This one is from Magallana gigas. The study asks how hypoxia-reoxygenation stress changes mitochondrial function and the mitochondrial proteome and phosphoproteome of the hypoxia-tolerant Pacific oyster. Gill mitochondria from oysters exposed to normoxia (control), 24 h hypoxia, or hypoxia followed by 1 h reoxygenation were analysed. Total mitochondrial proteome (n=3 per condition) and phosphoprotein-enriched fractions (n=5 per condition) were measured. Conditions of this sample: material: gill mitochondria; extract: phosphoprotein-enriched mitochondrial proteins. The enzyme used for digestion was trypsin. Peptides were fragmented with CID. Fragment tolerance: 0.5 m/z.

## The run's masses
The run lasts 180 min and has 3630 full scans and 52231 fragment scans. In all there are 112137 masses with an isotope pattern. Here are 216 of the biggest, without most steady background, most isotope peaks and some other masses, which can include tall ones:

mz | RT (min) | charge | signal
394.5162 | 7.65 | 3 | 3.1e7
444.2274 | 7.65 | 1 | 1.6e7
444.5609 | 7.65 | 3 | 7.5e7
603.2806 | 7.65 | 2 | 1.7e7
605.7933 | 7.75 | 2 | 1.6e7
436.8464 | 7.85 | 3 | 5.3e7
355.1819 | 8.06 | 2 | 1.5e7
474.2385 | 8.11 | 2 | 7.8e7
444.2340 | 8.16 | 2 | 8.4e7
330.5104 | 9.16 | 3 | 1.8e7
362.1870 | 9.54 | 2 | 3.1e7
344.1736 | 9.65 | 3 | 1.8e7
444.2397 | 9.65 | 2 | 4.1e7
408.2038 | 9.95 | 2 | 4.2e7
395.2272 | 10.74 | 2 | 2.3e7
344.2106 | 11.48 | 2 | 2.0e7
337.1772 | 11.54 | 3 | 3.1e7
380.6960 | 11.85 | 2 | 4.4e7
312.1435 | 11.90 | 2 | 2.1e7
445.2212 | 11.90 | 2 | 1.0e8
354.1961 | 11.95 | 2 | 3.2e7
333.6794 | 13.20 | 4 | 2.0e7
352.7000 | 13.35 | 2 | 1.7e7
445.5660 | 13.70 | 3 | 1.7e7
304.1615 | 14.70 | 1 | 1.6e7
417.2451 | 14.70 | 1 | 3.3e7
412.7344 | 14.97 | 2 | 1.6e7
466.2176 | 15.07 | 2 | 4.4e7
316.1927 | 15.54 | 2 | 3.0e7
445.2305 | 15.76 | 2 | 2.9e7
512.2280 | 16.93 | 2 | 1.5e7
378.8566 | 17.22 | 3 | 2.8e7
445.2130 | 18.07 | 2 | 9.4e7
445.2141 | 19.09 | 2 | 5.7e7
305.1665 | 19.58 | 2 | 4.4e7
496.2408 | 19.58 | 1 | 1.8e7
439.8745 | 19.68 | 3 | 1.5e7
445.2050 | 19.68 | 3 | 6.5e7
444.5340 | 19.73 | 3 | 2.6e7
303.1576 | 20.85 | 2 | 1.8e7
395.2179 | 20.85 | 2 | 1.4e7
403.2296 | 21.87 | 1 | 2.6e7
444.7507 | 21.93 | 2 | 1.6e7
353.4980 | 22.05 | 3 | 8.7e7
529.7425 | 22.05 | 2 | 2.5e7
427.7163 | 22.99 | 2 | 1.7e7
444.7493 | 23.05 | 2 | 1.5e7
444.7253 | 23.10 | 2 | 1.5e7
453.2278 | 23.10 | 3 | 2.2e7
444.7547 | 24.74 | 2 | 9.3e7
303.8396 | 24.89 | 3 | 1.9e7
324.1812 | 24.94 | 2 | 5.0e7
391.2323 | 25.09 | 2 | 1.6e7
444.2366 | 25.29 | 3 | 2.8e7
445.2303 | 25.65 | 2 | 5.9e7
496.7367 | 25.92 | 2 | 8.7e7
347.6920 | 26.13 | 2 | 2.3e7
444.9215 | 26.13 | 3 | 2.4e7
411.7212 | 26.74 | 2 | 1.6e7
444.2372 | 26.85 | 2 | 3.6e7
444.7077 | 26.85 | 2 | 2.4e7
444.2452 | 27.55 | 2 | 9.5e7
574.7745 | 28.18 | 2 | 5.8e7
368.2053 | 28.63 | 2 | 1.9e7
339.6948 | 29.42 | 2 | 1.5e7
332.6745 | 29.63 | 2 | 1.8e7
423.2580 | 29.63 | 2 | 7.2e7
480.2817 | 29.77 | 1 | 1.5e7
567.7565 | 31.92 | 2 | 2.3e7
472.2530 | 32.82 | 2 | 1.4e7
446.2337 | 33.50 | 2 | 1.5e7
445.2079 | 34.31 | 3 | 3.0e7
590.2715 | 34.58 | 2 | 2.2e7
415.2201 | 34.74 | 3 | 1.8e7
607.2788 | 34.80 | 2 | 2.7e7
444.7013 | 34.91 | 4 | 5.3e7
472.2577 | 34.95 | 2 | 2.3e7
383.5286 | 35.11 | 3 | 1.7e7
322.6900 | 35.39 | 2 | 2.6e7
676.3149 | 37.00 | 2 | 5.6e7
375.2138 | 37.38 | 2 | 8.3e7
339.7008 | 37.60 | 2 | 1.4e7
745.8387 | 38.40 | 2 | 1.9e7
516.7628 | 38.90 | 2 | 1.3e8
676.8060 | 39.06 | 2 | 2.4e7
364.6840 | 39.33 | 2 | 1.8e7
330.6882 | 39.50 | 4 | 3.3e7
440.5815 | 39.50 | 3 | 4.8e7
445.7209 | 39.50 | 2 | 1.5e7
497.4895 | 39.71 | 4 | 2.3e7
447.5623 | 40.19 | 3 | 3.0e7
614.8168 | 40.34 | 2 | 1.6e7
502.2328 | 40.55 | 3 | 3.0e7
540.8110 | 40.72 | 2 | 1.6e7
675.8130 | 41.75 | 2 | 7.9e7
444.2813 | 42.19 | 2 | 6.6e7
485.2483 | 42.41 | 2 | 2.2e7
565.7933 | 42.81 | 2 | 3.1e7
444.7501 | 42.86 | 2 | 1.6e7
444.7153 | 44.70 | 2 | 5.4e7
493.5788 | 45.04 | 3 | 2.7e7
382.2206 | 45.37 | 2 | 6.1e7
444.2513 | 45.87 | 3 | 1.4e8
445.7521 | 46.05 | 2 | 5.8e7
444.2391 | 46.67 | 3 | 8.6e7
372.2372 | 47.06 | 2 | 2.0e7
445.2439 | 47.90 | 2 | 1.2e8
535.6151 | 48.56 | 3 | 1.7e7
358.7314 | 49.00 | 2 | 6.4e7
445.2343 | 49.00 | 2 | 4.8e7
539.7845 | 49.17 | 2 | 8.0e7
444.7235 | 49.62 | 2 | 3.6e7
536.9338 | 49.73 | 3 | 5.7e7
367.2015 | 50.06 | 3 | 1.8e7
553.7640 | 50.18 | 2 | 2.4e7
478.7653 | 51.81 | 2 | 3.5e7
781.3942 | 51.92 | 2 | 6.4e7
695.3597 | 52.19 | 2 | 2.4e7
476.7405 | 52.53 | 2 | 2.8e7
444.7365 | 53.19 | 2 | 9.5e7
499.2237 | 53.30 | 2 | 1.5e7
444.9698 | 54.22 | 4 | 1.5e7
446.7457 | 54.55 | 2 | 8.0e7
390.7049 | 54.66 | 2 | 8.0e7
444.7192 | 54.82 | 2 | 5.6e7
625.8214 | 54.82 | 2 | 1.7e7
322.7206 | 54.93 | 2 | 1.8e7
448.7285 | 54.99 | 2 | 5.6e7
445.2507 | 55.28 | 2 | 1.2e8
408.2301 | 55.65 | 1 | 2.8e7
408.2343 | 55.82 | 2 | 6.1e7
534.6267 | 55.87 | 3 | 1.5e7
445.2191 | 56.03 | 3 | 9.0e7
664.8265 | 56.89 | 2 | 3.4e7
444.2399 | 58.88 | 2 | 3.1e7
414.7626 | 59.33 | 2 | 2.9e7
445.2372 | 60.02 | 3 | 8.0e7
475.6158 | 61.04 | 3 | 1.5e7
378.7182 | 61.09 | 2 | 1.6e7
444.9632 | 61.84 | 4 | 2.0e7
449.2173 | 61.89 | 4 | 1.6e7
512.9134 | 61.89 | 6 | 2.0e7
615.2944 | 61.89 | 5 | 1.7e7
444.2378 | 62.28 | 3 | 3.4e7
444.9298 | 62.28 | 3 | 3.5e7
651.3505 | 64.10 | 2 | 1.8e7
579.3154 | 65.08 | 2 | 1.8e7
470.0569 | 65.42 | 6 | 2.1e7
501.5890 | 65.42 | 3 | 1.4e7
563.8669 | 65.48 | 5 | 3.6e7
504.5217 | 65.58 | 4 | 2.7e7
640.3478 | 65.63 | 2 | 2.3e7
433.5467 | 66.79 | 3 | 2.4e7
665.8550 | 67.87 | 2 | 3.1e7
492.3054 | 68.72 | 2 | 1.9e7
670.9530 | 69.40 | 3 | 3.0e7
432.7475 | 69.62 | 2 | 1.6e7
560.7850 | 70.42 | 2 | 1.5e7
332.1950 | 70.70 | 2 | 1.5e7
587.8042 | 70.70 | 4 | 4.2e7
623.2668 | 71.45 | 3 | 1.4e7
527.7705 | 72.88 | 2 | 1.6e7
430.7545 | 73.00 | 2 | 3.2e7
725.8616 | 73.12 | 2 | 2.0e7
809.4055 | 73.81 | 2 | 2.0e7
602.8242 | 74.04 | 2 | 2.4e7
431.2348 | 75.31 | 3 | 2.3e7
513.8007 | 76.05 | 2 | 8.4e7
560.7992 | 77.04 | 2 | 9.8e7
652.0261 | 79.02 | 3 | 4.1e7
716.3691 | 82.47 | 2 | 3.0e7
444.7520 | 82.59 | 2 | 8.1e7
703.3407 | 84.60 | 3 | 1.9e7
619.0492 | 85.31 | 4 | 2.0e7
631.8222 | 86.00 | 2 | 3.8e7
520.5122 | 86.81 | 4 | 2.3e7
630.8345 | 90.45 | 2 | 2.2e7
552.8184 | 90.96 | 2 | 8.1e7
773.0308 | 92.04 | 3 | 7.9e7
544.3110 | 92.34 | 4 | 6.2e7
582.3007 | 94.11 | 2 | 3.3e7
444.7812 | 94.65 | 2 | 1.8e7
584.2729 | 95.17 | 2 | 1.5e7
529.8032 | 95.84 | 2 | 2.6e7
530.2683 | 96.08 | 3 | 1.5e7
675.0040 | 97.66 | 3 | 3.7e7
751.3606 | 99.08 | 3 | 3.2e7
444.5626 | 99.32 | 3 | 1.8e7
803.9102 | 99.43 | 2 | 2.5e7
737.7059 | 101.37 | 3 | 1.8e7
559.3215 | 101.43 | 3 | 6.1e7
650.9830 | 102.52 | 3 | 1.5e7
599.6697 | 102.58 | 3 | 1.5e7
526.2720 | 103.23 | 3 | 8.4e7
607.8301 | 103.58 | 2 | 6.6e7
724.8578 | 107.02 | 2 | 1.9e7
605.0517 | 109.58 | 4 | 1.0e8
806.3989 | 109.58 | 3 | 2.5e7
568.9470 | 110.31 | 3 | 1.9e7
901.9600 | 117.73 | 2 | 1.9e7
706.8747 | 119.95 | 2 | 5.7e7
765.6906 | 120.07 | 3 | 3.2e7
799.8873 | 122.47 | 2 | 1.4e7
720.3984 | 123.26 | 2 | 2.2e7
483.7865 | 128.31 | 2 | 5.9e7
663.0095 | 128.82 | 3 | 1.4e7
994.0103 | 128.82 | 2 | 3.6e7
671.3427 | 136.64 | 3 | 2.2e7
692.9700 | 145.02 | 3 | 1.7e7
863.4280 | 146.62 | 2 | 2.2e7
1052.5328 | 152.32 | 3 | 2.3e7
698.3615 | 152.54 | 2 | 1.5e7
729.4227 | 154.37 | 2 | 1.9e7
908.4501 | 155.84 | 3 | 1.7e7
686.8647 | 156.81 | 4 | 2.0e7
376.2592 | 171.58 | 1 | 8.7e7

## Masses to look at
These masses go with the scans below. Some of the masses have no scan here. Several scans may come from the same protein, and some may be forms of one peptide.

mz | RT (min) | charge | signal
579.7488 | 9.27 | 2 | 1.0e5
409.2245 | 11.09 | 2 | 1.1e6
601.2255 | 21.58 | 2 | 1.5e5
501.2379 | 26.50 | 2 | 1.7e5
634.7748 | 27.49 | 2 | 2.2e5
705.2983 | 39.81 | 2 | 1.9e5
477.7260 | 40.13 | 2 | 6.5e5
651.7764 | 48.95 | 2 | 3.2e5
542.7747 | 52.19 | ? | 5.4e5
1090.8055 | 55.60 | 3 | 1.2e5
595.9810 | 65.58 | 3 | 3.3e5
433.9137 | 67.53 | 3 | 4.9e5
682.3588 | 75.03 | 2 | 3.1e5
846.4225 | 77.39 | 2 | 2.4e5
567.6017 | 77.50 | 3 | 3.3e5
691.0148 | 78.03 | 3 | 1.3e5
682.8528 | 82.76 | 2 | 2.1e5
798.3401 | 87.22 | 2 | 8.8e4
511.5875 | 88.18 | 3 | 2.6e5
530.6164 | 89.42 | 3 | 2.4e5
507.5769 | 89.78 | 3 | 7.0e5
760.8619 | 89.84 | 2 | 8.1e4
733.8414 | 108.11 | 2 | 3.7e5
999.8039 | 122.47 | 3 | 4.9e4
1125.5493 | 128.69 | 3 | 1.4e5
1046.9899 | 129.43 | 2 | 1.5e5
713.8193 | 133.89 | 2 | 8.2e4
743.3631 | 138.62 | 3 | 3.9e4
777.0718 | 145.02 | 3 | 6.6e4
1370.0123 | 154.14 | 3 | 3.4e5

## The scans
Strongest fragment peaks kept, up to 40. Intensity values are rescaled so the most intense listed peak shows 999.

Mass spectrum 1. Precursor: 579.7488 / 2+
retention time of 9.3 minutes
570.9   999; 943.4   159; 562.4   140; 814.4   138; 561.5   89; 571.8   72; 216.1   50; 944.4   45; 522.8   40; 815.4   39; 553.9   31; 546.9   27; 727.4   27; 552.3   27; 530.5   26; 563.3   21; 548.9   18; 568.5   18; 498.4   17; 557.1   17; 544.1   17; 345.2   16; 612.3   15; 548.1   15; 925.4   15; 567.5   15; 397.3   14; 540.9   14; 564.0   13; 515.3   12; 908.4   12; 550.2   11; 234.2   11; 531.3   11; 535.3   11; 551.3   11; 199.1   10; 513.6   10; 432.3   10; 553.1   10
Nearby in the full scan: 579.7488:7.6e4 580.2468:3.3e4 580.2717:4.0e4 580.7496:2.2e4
Peaks accounted for: 234.2 -> y2 | 727.4 -> y6 | 814.4 -> y7 | 943.4 -> y8 | 522.8 -> y9++ | 570.9 -> parent-H2O++ | 815.4 -> y7 isotope | 944.4 -> y8 isotope
ID: NTESDNTYSK
Reliability: 99%
Protein: Deleted in malignant brain tumors 1 protein (A0A8W8NNA0, Magallana gigas)

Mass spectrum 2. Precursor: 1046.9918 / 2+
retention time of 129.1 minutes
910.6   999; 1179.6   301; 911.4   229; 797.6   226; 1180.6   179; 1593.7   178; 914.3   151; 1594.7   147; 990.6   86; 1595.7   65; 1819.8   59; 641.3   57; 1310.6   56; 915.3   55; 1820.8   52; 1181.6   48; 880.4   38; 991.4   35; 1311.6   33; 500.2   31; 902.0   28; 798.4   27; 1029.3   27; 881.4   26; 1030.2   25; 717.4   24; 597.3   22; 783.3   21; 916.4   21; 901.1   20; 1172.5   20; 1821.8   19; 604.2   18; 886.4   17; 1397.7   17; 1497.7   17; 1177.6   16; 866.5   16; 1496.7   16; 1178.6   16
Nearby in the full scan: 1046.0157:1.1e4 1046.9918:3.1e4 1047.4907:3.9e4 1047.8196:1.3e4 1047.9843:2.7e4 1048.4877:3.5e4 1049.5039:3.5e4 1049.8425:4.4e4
Peaks accounted for: 866.5 -> y8 | 1179.6 -> y11 | 1310.6 -> y12 | 1593.7 -> y14 | 797.6 -> y14++ | 1819.8 -> y16 | 910.6 -> y16++ | 990.6 -> y17++ | 500.2 -> b4 | 783.3 -> b6 | 914.3 -> b7 | 1397.7 -> b12 | 886.4 -> a7 | 915.3 -> b7 isotope | 1180.6 -> y11 isotope | 1311.6 -> y12 isotope | 1594.7 -> y14 isotope | 1820.8 -> y16 isotope
ID: IC(cam)PEPWMPESGLVTDSFK
Reliability: 99%
Protein: long-chain-fatty-acid--CoA ligase (A0A8W8IL50, Magallana gigas)

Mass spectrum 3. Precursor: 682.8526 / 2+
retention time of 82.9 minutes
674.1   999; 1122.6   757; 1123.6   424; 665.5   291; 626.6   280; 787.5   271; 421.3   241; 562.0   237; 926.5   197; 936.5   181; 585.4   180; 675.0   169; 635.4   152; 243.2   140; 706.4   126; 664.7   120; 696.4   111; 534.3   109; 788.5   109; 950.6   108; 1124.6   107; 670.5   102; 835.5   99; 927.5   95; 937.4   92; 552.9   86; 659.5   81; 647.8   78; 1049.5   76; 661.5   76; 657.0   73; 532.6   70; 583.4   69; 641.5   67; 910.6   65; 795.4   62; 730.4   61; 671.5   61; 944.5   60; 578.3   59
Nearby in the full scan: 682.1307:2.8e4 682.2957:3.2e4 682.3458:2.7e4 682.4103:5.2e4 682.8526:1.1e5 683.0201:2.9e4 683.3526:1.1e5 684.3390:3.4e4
Peaks accounted for: 585.4 -> y5 | 787.5 -> y7 | 950.6 -> y8 | 1122.6 -> y10 | 562.0 -> y10++ | 626.6 -> y11++ | 243.2 -> b2 | 578.3 -> b5 | 552.9 -> y10-H2O++ | 661.5 -> b6-H2O | 674.1 -> parent-H2O++ | 788.5 -> y7 isotope | 1123.6 -> y10 isotope
ID: IEN(deam)GYTTPLLDK
Reliability: 65%
Protein: long-chain-fatty-acid--CoA ligase (A0A8W8IL50, Magallana gigas), if the peptide is right

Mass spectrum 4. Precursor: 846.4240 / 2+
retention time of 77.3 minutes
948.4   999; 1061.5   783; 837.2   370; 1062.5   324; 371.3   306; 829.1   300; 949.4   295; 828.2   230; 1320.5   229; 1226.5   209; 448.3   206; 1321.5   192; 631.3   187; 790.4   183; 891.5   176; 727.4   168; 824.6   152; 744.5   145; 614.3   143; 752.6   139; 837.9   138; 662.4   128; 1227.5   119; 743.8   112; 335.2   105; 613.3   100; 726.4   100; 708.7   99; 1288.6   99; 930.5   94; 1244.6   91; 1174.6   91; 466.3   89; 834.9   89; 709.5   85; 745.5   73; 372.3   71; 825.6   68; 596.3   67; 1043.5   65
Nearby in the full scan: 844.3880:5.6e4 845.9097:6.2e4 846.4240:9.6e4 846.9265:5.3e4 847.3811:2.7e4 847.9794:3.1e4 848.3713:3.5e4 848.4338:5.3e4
Peaks accounted for: 335.2 -> y2 | 448.3 -> y3 | 662.4 -> y5 | 790.4 -> y6 | 891.5 -> y7 | 948.4 -> y8 | 1061.5 -> y9 | 1174.6 -> y10 | 1288.6 -> y11 | 752.6 -> y13++ | 631.3 -> b6 | 744.5 -> b7 | 1244.6 -> b12 | 930.5 -> y8-H2O | 1043.5 -> y9-H2O | 613.3 -> b6-H2O | 614.3 -> b6-NH3 | 726.4 -> b7-H2O | 727.4 -> b7-NH3 | 837.2 -> parent-H2O++ | 745.5 -> b7 isotope | 949.4 -> y8 isotope | 1062.5 -> y9 isotope
ID: TSSQNILGTQDVIC(cam)R
Reliability: 99%
Protein: Deleted in malignant brain tumors 1 protein (A0A8W8NNA0, Magallana gigas)

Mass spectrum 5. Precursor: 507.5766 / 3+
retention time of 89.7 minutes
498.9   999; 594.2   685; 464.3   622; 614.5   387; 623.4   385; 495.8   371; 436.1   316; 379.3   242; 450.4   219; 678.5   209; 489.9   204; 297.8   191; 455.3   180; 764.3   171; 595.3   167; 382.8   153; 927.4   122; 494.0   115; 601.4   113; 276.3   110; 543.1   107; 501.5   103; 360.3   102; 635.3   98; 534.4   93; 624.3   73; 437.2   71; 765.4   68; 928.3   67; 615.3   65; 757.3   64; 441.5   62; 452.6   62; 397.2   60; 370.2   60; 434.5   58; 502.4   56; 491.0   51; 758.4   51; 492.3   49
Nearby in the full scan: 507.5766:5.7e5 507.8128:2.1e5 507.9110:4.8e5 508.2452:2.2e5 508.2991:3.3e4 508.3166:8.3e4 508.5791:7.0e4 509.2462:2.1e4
Peaks accounted for: 436.1 -> y3 | 594.2 -> y5 | 297.8 -> y5++ | 757.3 -> y6 | 379.3 -> y6++ | 623.4 -> y10++ | 276.3 -> b2 | 635.3 -> b5 | 764.3 -> b6 | 382.8 -> b6++ | 927.4 -> b7 | 464.3 -> b7++ | 543.1 -> b9++ | 370.2 -> y6-H2O++ | 455.3 -> b7-H2O++ | 498.9 -> b8-H2O++ | 534.4 -> b9-H2O++ | 678.5 -> b11++ or y11-H2O++ | 437.2 -> y3 isotope | 595.3 -> y5 isotope | 765.4 -> b6 isotope | 928.3 -> b7 isotope
ID: FKFPDEYSANRF
Reliability: 99%
Protein: Signal peptidase complex subunit 3 (CGI_10015014, K1P9Q2, Magallana gigas)

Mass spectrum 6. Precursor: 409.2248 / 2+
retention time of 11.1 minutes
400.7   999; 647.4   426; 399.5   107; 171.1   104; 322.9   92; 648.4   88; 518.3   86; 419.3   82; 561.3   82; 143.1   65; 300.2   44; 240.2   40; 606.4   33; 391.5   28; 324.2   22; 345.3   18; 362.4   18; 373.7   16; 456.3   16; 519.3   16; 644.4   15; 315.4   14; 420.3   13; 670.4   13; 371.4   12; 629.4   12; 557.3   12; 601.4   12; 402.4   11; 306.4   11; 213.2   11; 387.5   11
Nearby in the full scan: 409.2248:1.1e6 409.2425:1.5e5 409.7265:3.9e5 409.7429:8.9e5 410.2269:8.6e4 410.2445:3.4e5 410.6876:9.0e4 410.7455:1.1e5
Peaks accounted for: 419.3 -> y5 | 518.3 -> y6 | 647.4 -> y7 | 324.2 -> y7++ | 171.1 -> b2 | 300.2 -> b3 | 399.5 -> b4 | 143.1 -> a2 | 420.3 -> y5 isotope | 519.3 -> y6 isotope | 648.4 -> y7 isotope
ID: AVEVGGTGK
Reliability: 99%
Protein: long-chain-fatty-acid--CoA ligase (A0A8W8IL50, Magallana gigas)

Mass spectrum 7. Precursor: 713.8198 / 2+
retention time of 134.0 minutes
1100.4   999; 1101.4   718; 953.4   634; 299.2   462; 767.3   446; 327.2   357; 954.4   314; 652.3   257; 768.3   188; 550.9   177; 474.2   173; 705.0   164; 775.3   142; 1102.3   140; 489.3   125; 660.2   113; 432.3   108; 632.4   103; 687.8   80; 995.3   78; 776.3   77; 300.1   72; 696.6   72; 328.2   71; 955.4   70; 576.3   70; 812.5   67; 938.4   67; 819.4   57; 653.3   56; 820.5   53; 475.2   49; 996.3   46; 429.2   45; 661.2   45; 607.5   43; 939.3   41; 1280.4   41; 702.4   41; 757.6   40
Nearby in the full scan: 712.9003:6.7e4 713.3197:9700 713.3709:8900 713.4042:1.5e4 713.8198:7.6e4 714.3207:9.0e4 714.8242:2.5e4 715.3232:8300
Peaks accounted for: 432.3 -> y4 | 489.3 -> y5 | 652.3 -> y6 | 767.3 -> y7 | 953.4 -> y8 | 1100.4 -> y9 | 550.9 -> y9++ | 327.2 -> b2 | 474.2 -> b3 | 660.2 -> b4 | 775.3 -> b5 | 938.4 -> b6 | 995.3 -> b7 | 1280.4 -> b10 | 299.2 -> a2 or y3-H2O | 632.4 -> y10++ or a4 | 705.0 -> parent-H2O++ | 475.2 -> b3 isotope | 653.3 -> y6 isotope | 661.2 -> b4 isotope | 768.3 -> y7 isotope | 776.3 -> b5 isotope | 939.3 -> b6 isotope | 954.4 -> y8 isotope | 996.3 -> b7 isotope | 1101.4 -> y9 isotope
ID: YYFWDYGN(deam)GLK
Reliability: 95%
Protein: Signal peptidase complex subunit 3 (CGI_10015014, K1P9Q2, Magallana gigas)

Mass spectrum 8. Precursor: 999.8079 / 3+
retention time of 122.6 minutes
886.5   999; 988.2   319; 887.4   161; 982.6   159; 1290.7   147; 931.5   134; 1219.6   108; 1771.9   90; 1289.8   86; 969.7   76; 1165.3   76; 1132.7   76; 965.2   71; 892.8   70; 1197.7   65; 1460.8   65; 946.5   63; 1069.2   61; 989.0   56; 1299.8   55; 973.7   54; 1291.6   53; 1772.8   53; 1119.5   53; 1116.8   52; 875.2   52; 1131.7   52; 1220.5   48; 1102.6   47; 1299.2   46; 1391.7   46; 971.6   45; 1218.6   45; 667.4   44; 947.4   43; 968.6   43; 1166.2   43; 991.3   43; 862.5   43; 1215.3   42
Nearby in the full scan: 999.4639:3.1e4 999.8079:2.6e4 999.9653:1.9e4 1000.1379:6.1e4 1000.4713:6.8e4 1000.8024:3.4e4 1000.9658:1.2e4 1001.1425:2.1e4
Peaks accounted for: 862.5 -> y8 | 991.3 -> y9 | 1119.5 -> y10 | 667.4 -> y12++ | 988.2 -> b9 | 1218.6 -> b11 | 1289.8 -> b24++ | 971.6 -> b9-NH3
ID: C(cam)PVLQGYGLTETC(cam)GAGTIQEVDDLSTGR
Reliability: 90%
Protein: long-chain-fatty-acid--CoA ligase (A0A8W8IL50, Magallana gigas)

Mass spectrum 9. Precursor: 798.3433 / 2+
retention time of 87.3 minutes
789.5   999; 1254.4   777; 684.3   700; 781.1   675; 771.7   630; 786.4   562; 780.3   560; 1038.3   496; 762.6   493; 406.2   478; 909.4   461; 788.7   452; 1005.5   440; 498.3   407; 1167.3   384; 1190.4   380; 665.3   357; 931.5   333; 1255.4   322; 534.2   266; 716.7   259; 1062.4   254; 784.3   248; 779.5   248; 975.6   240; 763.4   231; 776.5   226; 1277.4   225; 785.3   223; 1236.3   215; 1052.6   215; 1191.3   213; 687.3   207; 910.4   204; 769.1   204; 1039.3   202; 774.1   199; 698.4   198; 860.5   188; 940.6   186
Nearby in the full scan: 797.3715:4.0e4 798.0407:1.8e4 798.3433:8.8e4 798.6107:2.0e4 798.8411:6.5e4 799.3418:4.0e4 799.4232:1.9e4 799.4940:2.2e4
Peaks accounted for: 406.2 -> y4 | 534.2 -> y5 | 665.3 -> y6 | 909.4 -> y8 | 1038.3 -> y9 | 1167.3 -> y10 | 1254.4 -> y11 | 684.3 -> y12++ | 687.3 -> b6 | 931.5 -> b8 | 1062.4 -> b9 | 1190.4 -> b10 | 1277.4 -> b11 | 784.3 -> b7-H2O | 789.5 -> parent-H2O++ | 910.4 -> y8 isotope | 1039.3 -> y9 isotope | 1191.3 -> b10 isotope | 1255.4 -> y11 isotope
ID: DLLSEEDEMQSN(deam)GK
Reliability: 95%
Protein: long-chain-fatty-acid--CoA ligase (A0A8W8IL50, Magallana gigas)

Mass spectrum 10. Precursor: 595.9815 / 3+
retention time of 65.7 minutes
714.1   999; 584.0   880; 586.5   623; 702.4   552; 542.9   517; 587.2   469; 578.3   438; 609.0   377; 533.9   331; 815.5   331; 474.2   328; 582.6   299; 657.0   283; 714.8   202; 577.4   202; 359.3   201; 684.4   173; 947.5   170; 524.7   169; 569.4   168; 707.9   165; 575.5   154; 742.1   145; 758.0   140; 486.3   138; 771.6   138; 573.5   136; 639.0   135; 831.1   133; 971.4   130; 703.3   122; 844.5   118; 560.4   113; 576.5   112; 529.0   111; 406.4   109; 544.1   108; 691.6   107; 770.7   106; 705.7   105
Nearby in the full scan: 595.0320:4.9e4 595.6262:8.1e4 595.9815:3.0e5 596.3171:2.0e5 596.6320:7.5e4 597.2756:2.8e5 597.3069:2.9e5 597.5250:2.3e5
Peaks accounted for: 359.3 -> y3 | 474.2 -> y4 | 702.4 -> y6 | 815.5 -> y7 | 971.4 -> b10 | 486.3 -> b10++ | 542.9 -> b11++ | 657.0 -> b13++ | 758.0 -> b15++ | 569.4 -> y5-H2O | 684.4 -> y6-H2O | 533.9 -> b11-H2O++ | 587.2 -> y5 or y11++ | 703.3 -> y6 isotope
ID: ASTKPQSTGLLDLDSPR
Reliability: 90%
Protein: ENTH domain-containing protein (A0A8W8LTC0, Magallana gigas)

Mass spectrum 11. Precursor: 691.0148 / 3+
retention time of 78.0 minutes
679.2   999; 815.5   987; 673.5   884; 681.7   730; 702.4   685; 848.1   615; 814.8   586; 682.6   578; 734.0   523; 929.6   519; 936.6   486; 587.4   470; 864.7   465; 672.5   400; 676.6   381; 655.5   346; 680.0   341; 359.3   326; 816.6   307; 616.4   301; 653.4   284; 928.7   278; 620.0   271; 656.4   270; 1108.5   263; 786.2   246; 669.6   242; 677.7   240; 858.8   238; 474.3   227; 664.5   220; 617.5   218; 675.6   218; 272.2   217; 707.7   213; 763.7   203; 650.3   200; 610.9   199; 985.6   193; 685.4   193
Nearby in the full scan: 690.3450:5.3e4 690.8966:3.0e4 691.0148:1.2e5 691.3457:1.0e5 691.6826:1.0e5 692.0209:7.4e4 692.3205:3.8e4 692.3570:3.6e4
Peaks accounted for: 272.2 -> y2 | 359.3 -> y3 | 474.3 -> y4 | 587.4 -> y5 | 702.4 -> y6 | 815.5 -> y7 | 928.7 -> y8 | 814.8 -> y15++ | 936.6 -> y17++ | 673.5 -> b6 | 620.0 -> b12-H2O++ | 734.0 -> b14-H2O++ | 848.1 -> b16-H2O++ | 985.6 -> y9 or b9 | 816.6 -> y7 isotope
ID: QADETKPQSTGLLDLDSPR
Reliability: 99%
Protein: a variant or close relative of ENTH domain-containing protein (A0A8W8LTC0, Magallana gigas)

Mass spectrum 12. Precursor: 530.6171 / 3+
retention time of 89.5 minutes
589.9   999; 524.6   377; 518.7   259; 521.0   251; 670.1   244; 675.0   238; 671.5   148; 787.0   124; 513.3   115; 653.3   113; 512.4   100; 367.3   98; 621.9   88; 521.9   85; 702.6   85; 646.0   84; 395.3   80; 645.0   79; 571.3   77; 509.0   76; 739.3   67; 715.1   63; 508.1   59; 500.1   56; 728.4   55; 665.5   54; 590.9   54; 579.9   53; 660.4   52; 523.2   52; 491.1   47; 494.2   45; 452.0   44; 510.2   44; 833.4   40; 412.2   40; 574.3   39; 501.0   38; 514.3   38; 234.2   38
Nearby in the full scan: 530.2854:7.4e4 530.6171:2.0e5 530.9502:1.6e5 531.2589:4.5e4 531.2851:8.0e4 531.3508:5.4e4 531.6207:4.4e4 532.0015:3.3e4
Peaks accounted for: 500.1 -> y4 | 571.3 -> y5 | 670.1 -> y6 | 833.4 -> y7 | 589.9 -> y10++ | 646.0 -> y11++ | 675.0 -> y12++ | 412.2 -> b4 | 509.0 -> b5 | 653.3 -> y6-NH3 | 739.3 -> b7-H2O | 524.6 -> parent-H2O+++
ID: QLGLPTFYVAHESK
Reliability: 99%
Protein: Deleted in malignant brain tumors 1 protein (A0A8W8NNA0, Magallana gigas)

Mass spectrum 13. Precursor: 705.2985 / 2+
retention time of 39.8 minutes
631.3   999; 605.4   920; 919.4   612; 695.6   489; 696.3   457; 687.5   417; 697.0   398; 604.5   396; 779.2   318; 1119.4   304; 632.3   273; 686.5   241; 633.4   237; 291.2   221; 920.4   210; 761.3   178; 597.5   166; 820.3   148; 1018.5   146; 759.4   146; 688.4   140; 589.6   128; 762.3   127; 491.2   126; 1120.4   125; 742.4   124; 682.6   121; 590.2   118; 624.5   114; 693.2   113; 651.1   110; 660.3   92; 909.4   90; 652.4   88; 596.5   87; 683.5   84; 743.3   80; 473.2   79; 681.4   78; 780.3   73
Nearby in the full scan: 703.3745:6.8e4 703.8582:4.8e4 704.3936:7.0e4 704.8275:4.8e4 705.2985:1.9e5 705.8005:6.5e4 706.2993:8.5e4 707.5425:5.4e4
Peaks accounted for: 291.2 -> y3 | 631.3 -> y6 | 759.4 -> y7 | 919.4 -> y8 | 1018.5 -> y9 | 590.2 -> y10++ | 491.2 -> b5 | 651.1 -> b6 | 779.2 -> b7 | 1119.4 -> b10 | 742.4 -> y7-NH3 | 473.2 -> b5-H2O | 761.3 -> b7-H2O | 696.3 -> parent-H2O++ | 632.3 -> y6 isotope | 780.3 -> b7 isotope | 920.4 -> y8 isotope | 1120.4 -> b10 isotope
ID: SGSC(cam)VC(cam)QPGWSGK
Reliability: 99%
Protein: Deleted in malignant brain tumors 1 protein (A0A8W8NNA0, Magallana gigas)

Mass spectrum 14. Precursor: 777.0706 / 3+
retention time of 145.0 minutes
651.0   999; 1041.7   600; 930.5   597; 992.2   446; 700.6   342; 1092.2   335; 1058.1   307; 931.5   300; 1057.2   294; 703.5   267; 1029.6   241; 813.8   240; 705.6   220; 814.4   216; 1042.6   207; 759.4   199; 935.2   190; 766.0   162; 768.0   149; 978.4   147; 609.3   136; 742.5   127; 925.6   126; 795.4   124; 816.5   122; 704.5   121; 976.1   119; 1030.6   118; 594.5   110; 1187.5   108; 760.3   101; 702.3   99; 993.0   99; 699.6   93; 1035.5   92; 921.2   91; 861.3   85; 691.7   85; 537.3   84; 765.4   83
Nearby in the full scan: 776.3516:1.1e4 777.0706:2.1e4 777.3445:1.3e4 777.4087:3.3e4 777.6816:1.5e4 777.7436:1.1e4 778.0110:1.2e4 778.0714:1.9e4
Peaks accounted for: 703.5 -> y6 | 816.5 -> y7 | 930.5 -> y8 | 1029.6 -> y9 | 702.3 -> b6 | 759.4 -> b7 | 537.3 -> b10++ | 1187.5 -> b11 | 594.5 -> b11++ | 651.0 -> b12++ | 700.6 -> b13++ | 992.2 -> b18++ | 1041.7 -> b19++ | 1092.2 -> b20++ | 814.4 -> y15++ or b15++ | 704.5 -> y6 isotope | 760.3 -> b7 isotope | 931.5 -> y8 isotope | 1030.6 -> y9 isotope
ID: TPQDFLGENANLVNLDQLVTK
Reliability: 90%
Protein: ENTH domain-containing protein (A0A8W8LTC0, Magallana gigas)

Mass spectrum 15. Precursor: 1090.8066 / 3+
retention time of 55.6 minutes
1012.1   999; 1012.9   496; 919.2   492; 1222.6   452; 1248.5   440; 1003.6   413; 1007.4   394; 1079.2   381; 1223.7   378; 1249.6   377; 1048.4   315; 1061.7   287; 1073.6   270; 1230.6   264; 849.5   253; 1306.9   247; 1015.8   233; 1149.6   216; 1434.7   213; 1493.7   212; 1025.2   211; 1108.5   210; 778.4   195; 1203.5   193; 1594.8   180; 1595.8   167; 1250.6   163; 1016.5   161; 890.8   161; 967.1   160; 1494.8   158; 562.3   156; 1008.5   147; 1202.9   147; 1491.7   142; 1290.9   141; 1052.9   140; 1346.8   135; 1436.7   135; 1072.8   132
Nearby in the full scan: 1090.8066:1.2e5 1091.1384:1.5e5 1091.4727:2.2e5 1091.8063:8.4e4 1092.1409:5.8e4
Peaks accounted for: none made
ID: unknown

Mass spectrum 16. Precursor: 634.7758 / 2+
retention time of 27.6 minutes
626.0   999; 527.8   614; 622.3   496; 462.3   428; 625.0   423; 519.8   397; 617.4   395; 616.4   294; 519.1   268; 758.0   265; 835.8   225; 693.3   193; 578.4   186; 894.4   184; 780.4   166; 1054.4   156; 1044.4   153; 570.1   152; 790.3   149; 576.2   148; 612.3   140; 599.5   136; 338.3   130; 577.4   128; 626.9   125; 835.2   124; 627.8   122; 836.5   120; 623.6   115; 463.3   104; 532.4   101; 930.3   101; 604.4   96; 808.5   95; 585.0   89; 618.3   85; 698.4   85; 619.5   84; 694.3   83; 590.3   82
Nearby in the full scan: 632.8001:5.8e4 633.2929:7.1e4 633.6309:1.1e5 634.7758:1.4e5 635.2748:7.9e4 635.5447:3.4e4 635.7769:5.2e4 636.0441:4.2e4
Peaks accounted for: 462.3 -> y4 | 622.3 -> y5 | 693.3 -> y6 | 780.4 -> y7 | 894.4 -> y8 | 1054.4 -> y9 | 527.8 -> y9++ | 578.4 -> y10++ | 576.2 -> b5 | 790.3 -> b7-NH3 | 626.0 -> parent-H2O++ | 463.3 -> y4 isotope | 694.3 -> y6 isotope
ID: LTC(cam)NSAC(cam)PSMK
Reliability: 99%
Protein: Deleted in malignant brain tumors 1 protein (A0A8W8NNA0, Magallana gigas)

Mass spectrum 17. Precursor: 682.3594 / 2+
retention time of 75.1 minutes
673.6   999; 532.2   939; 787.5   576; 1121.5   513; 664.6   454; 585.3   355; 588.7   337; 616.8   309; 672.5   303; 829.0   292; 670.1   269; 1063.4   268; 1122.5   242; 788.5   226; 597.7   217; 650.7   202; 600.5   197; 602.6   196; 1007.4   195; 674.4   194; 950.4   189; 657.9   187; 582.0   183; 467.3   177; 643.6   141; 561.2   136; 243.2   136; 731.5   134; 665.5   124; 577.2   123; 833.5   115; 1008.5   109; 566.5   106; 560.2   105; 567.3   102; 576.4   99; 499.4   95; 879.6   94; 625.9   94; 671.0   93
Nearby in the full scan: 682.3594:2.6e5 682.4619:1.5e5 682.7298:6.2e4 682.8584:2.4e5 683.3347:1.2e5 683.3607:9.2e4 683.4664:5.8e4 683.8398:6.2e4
Peaks accounted for: 585.3 -> y5 | 787.5 -> y7 | 950.4 -> y8 | 1007.4 -> y9 | 1121.5 -> y10 | 561.2 -> y10++ | 625.9 -> y11++ | 243.2 -> b2 | 577.2 -> b5 | 616.8 -> y11-H2O++ | 560.2 -> b5-NH3 | 673.6 -> parent-H2O++ | 788.5 -> y7 isotope | 1008.5 -> y9 isotope | 1122.5 -> y10 isotope
ID: IENGYTTPLLDK
Reliability: 99%
Protein: long-chain-fatty-acid--CoA ligase (A0A8W8IL50, Magallana gigas)

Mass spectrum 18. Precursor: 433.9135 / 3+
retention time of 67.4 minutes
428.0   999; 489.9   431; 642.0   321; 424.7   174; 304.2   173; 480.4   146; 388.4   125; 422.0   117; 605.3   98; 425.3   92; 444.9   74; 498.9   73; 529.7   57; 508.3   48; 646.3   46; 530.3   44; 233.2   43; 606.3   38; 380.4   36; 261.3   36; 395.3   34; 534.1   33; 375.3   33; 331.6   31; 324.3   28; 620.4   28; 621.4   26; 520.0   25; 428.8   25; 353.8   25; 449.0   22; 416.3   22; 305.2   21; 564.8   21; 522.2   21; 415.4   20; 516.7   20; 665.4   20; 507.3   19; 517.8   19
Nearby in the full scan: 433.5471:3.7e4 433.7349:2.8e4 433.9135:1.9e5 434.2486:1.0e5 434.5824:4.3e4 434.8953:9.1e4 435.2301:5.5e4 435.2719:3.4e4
Peaks accounted for: 304.2 -> y2 | 534.1 -> y4 | 331.6 -> y5++ | 388.4 -> y6++ | 444.9 -> y7++ | 480.4 -> y8++ | 498.9 -> b9++ | 395.3 -> b4-NH3 | 489.9 -> b9-H2O++ | 428.0 -> parent-H2O+++
ID: QLVALLKDDER
Reliability: 99%
Protein: ENTH domain-containing protein (A0A8W8LTC0, Magallana gigas)

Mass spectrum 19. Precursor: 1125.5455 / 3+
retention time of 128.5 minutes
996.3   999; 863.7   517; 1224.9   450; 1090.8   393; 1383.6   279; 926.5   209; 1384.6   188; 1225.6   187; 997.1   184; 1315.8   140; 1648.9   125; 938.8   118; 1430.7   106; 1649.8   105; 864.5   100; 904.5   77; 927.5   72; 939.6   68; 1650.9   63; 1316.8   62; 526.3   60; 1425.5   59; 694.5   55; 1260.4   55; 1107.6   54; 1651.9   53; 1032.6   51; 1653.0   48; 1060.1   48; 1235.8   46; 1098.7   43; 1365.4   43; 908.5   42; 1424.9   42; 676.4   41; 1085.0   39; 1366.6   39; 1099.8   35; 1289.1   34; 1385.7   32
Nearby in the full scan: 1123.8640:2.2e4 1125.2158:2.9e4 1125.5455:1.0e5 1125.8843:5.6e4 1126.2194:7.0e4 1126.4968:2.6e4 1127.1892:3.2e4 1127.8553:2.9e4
Peaks accounted for: 526.3 -> y5 | 694.5 -> y7 | 904.5 -> y9 | 1032.6 -> y11 | 1315.8 -> y13 | 1430.7 -> y14 | 863.7 -> y17++ | 996.3 -> y20++ | 1060.1 -> y21++ | 1224.9 -> y24++ | 1260.4 -> y25++ | 1289.1 -> y26++ | 926.5 -> b9 | 1383.6 -> b13 | 1648.9 -> b16 | 1235.8 -> b24++ | 1424.9 -> b28++ | 676.4 -> y7-H2O | 908.5 -> b9-H2O | 938.8 -> y19-H2O++ or y19-NH3++ | 927.5 -> b9 isotope | 1316.8 -> y13 isotope | 1384.6 -> b13 isotope | 1649.8 -> b16 isotope
ID: SQPSDPWGAPMTQPPAPPTDPWGAPLPAPPGQK with an M+1 precursor
Reliability: 85%
Protein: ENTH domain-containing protein (A0A8W8LTC0, Magallana gigas)

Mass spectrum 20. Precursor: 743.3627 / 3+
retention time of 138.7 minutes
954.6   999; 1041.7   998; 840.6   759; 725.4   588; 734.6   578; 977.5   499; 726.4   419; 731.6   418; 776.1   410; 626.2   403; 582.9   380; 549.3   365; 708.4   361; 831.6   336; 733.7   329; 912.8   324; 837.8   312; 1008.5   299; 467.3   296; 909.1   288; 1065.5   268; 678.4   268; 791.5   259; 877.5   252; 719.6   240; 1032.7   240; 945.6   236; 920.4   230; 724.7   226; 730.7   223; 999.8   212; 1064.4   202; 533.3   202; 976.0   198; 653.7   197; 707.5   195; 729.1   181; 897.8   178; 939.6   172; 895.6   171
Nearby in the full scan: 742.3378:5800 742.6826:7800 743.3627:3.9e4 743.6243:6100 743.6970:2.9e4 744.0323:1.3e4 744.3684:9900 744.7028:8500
Peaks accounted for: 549.3 -> y4 | 678.4 -> y5 | 791.5 -> y6 | 920.4 -> y7 | 977.5 -> y8 | 1008.5 -> b9 | 1065.5 -> b10 | 533.3 -> b10++ | 626.2 -> b12++ | 719.6 -> b14++ | 776.1 -> b15++ | 840.6 -> b16++ | 954.6 -> b18++ | 1041.7 -> b19++ | 877.5 -> b8-H2O | 831.6 -> b16-H2O++ | 945.6 -> b18-H2O++ | 1032.7 -> b19-H2O++ | 467.3 -> a4
ID: HLEDLAESLGVSGELEDLC(pam)K
Reliability: 90%
Protein: long-chain-fatty-acid--CoA ligase (A0A8W8IL50, Magallana gigas)

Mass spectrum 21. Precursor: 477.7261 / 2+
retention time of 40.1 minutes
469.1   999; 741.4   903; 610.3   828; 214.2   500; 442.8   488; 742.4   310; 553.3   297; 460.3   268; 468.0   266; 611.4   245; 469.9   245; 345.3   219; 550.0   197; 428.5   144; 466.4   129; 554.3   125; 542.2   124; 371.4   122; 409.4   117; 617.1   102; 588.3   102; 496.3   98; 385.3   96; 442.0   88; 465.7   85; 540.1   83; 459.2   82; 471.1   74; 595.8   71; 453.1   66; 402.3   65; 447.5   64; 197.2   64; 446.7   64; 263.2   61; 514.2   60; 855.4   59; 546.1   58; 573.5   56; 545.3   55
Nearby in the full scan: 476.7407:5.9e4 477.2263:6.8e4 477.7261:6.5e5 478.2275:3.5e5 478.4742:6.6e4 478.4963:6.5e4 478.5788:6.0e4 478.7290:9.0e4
Peaks accounted for: 409.4 -> y3 | 496.3 -> y4 | 553.3 -> y5 | 610.3 -> y6 | 741.4 -> y7 | 371.4 -> y7++ | 855.4 -> y8 | 428.5 -> y8++ | 214.2 -> b2 | 345.3 -> b3 | 402.3 -> b4 | 459.2 -> b5 | 197.2 -> b2-NH3 | 469.1 -> parent-H2O++ | 554.3 -> y5 isotope | 611.4 -> y6 isotope | 742.4 -> y7 isotope
ID: VNMGGSFSR
Reliability: 99%
Protein: long-chain-fatty-acid--CoA ligase (A0A8W8IL50, Magallana gigas)

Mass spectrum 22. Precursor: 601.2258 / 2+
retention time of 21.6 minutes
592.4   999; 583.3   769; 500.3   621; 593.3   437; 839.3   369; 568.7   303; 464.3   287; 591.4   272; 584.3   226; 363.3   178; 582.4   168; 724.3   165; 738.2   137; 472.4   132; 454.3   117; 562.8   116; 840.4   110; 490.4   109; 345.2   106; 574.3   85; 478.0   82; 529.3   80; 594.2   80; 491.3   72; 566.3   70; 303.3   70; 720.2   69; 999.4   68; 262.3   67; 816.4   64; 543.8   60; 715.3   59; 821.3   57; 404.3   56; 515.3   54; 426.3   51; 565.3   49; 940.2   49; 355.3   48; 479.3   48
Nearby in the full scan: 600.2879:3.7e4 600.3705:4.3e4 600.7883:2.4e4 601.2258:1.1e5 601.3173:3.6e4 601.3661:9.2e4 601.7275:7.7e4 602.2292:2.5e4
Peaks accounted for: 262.3 -> y2 | 464.3 -> y4 | 593.3 -> y5 | 724.3 -> y6 | 839.3 -> y7 | 500.3 -> y8++ | 543.8 -> y9++ | 478.0 -> b4 | 738.2 -> b6 | 940.2 -> b8 | 720.2 -> b6-H2O | 345.2 -> b3-H2O or y3-H2O | 363.3 -> y3 or b3 | 592.4 -> parent-H2O++ | 594.2 -> y5 isotope | 840.4 -> y7 isotope
ID: DSC(cam)DMETTSR
Reliability: 99%
Protein: Deleted in malignant brain tumors 1 protein (A0A8W8NNA0, Magallana gigas)

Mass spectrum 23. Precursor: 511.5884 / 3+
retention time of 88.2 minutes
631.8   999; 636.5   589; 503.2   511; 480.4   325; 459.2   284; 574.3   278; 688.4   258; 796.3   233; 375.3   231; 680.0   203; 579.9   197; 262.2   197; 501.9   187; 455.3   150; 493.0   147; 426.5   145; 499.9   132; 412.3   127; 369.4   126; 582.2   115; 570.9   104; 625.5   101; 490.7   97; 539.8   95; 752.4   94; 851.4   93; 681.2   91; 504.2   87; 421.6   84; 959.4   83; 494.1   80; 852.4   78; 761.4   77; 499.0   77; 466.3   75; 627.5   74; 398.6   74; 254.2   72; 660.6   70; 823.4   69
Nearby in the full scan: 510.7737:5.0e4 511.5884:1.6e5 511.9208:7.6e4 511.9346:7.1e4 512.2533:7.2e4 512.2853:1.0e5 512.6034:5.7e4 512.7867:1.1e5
Peaks accounted for: 262.2 -> y2 | 375.3 -> y3 | 503.2 -> y4 | 574.3 -> y5 | 369.4 -> y6++ | 539.8 -> y9++ | 455.3 -> b4 | 681.2 -> b6 | 796.3 -> b7 | 398.6 -> b7++ | 959.4 -> b8 | 480.4 -> b8++ | 579.9 -> b10++ | 636.5 -> b11++ | 680.0 -> b12++ | 570.9 -> b10-H2O++ | 627.5 -> b11-H2O++ | 504.2 -> y4 isotope
ID: HFGLPEDYAQLSR
Reliability: 99%
Protein: Deleted in malignant brain tumors 1 protein (A0A8W8NNA0, Magallana gigas)

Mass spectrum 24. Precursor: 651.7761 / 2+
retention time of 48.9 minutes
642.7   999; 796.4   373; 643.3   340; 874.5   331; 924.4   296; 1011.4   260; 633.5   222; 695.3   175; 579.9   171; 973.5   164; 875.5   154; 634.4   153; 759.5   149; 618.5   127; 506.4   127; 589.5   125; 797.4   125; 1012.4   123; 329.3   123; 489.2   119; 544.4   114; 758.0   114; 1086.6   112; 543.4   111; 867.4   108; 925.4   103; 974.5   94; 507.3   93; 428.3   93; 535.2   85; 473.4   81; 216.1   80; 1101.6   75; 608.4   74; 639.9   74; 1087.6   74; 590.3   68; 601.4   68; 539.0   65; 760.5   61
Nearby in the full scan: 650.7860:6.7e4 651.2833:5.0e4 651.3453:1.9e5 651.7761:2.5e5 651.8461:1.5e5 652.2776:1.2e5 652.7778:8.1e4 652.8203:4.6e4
Peaks accounted for: 535.2 -> y4 | 695.3 -> y5 | 796.4 -> y6 | 867.4 -> y7 | 924.4 -> y8 | 1011.4 -> y9 | 506.4 -> y9++ | 579.9 -> y10++ | 489.2 -> b6-H2O | 590.3 -> b7-H2O | 642.7 -> parent-H2O++ | 797.4 -> y6 isotope | 925.4 -> y8 isotope | 1012.4 -> y9 isotope
ID: SGFSGATC(cam)DC(cam)LK
Reliability: 99%
Protein: Deleted in malignant brain tumors 1 protein (A0A8W8NNA0, Magallana gigas)

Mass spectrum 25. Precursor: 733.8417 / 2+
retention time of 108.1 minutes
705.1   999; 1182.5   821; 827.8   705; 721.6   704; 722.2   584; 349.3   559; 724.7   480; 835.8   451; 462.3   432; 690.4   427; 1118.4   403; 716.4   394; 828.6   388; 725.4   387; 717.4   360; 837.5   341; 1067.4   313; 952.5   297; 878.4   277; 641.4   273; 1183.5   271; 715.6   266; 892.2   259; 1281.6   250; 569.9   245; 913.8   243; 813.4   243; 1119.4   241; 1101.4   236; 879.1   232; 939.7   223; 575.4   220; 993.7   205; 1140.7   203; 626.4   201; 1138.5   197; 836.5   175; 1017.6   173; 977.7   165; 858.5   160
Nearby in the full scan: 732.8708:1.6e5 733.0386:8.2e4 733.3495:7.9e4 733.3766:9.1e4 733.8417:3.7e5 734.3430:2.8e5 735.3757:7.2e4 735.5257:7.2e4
Peaks accounted for: 349.3 -> y3 | 462.3 -> y4 | 575.4 -> y5 | 690.4 -> y6 | 837.5 -> y7 | 952.5 -> y8 | 1067.4 -> y9 | 1182.5 -> y10 | 1281.6 -> y11 | 641.4 -> y11++ | 892.2 -> b8 | 1118.4 -> b10 | 1101.4 -> b10-NH3 | 724.7 -> parent-H2O++ | 1119.4 -> b10 isotope | 1183.5 -> y10 isotope
ID: ANVDDDFDLLSSR
Reliability: 99%
Protein: ENTH domain-containing protein (A0A8W8LTC0, Magallana gigas)

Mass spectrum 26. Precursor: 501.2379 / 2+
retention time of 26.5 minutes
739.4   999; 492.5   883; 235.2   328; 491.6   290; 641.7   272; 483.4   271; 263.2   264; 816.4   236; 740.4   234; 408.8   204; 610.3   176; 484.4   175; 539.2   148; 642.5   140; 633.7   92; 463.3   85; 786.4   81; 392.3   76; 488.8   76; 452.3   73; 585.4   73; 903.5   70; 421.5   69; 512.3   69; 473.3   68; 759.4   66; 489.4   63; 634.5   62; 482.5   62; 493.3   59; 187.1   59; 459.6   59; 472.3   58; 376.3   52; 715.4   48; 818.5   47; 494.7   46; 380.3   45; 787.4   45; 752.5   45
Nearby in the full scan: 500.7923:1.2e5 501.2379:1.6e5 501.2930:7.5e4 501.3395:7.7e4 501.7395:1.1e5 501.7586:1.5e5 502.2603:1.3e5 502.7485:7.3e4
Peaks accounted for: 376.3 -> y3 | 539.2 -> y4 | 610.3 -> y5 | 739.4 -> y6 | 263.2 -> b2 | 392.3 -> b3 | 463.3 -> b4 | 740.4 -> b6 | 235.2 -> a2 | 492.5 -> parent-H2O++
ID: YVEAYNSR
Reliability: 99%
Protein: FAD-binding FR-type domain-containing protein (A0A8W8JC22, Magallana gigas)

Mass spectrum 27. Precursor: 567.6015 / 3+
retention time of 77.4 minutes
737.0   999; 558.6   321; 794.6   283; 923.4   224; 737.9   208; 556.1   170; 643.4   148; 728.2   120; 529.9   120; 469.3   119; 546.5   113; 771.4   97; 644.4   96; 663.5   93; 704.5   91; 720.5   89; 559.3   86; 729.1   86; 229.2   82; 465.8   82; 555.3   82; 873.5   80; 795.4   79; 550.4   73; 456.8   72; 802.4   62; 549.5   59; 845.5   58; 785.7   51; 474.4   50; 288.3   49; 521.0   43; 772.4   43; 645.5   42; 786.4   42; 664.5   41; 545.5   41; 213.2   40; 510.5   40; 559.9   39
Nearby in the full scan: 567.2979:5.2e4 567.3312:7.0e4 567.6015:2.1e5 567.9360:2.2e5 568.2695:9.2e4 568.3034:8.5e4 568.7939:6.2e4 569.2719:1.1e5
Peaks accounted for: 643.4 -> y5 | 771.4 -> y6 | 663.5 -> y11++ | 737.0 -> y12++ | 794.6 -> y13++ | 229.2 -> b2 | 802.4 -> b7 | 465.8 -> b8++ | 529.9 -> b9++ | 558.6 -> b10++ | 704.5 -> b12++ | 456.8 -> b8-H2O++ | 521.0 -> b9-H2O++ | 549.5 -> b10-H2O++ | 772.4 -> y6 isotope
ID: LDFSHTTQQGYEFK
Reliability: 99%
Protein: Deleted in malignant brain tumors 1 protein (A0A8W8NNA0, Magallana gigas)

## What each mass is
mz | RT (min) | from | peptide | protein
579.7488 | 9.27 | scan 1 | NTESDNTYSK | Deleted in malignant brain tumors 1 protein (A0A8W8NNA0)
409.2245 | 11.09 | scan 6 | AVEVGGTGK | long-chain-fatty-acid--CoA ligase (A0A8W8IL50)
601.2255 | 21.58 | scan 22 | DSC(cam)DMETTSR | Deleted in malignant brain tumors 1 protein (A0A8W8NNA0)
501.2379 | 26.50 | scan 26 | YVEAYNSR | FAD-binding FR-type domain-containing protein (A0A8W8JC22)
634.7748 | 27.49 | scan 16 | LTC(cam)NSAC(cam)PSMK | Deleted in malignant brain tumors 1 protein (A0A8W8NNA0)
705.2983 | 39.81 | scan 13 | SGSC(cam)VC(cam)QPGWSGK | Deleted in malignant brain tumors 1 protein (A0A8W8NNA0)
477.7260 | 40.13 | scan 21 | VNMGGSFSR | long-chain-fatty-acid--CoA ligase (A0A8W8IL50)
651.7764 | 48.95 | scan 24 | SGFSGATC(cam)DC(cam)LK | Deleted in malignant brain tumors 1 protein (A0A8W8NNA0)
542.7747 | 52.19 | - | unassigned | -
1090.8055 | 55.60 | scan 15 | unassigned | -
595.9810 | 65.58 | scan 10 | ASTKPQSTGLLDLDSPR | ENTH domain-containing protein (A0A8W8LTC0)
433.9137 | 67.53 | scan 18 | QLVALLKDDER | ENTH domain-containing protein (A0A8W8LTC0)
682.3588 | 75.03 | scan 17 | IENGYTTPLLDK | long-chain-fatty-acid--CoA ligase (A0A8W8IL50)
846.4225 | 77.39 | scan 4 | TSSQNILGTQDVIC(cam)R | Deleted in malignant brain tumors 1 protein (A0A8W8NNA0)
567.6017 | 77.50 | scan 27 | LDFSHTTQQGYEFK | Deleted in malignant brain tumors 1 protein (A0A8W8NNA0)
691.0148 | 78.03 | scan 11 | QADETKPQSTGLLDLDSPR | a variant or close relative of ENTH domain-containing protein (A0A8W8LTC0)
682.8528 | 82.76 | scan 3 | IEN(deam)GYTTPLLDK (uncertain) | long-chain-fatty-acid--CoA ligase (A0A8W8IL50), if the peptide is right
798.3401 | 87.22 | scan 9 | DLLSEEDEMQSN(deam)GK | long-chain-fatty-acid--CoA ligase (A0A8W8IL50)
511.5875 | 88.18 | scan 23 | HFGLPEDYAQLSR | Deleted in malignant brain tumors 1 protein (A0A8W8NNA0)
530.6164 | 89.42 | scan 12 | QLGLPTFYVAHESK | Deleted in malignant brain tumors 1 protein (A0A8W8NNA0)
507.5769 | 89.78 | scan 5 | FKFPDEYSANRF | Signal peptidase complex subunit 3 (K1P9Q2)
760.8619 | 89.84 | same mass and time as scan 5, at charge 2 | FKFPDEYSANRF | Signal peptidase complex subunit 3 (K1P9Q2)
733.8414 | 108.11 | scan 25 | ANVDDDFDLLSSR | ENTH domain-containing protein (A0A8W8LTC0)
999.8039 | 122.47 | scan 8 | C(cam)PVLQGYGLTETC(cam)GAGTIQEVDDLSTGR | long-chain-fatty-acid--CoA ligase (A0A8W8IL50)
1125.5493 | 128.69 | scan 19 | SQPSDPWGAPMTQPPAPPTDPWGAPLPAPPGQK with an M+1 precursor | ENTH domain-containing protein (A0A8W8LTC0)
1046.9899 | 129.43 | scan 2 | IC(cam)PEPWMPESGLVTDSFK | long-chain-fatty-acid--CoA ligase (A0A8W8IL50)
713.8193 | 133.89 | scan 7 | YYFWDYGN(deam)GLK | Signal peptidase complex subunit 3 (K1P9Q2)
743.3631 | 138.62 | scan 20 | HLEDLAESLGVSGELEDLC(pam)K | long-chain-fatty-acid--CoA ligase (A0A8W8IL50)
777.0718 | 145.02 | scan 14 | TPQDFLGENANLVNLDQLVTK | ENTH domain-containing protein (A0A8W8LTC0)
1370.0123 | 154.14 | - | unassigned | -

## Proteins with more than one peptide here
- Scans 1, 4, 12, 13, 16, 22, 23, 24 and 27: 9 peptides of Deleted in malignant brain tumors 1 protein (A0A8W8NNA0, Magallana gigas). These scans cover residues 247-261, 358-369, 644-657, 1011-1024, 1392-1414, 1553-1563, 1829-1838 and 2494-2506 of its 3535 residues.
- Scans 2, 6, 8, 9, 17, 20 and 21: 7 peptides of long-chain-fatty-acid--CoA ligase (A0A8W8IL50, Magallana gigas). These scans cover residues 22-30, 63-76, 352-360, 374-385, 423-450, 584-603 and 635-652 of its 672 residues. Scan 3 may belong here too.
- Scans 5 and 7: 2 peptides of Signal peptidase complex subunit 3 (CGI_10015014, K1P9Q2, Magallana gigas). These scans cover residues 127-137 and 168-179 of its 179 residues.
- Scans 10, 11, 14, 18, 19 and 25: 6 peptides of ENTH domain-containing protein (A0A8W8LTC0, Magallana gigas) or of its close relatives.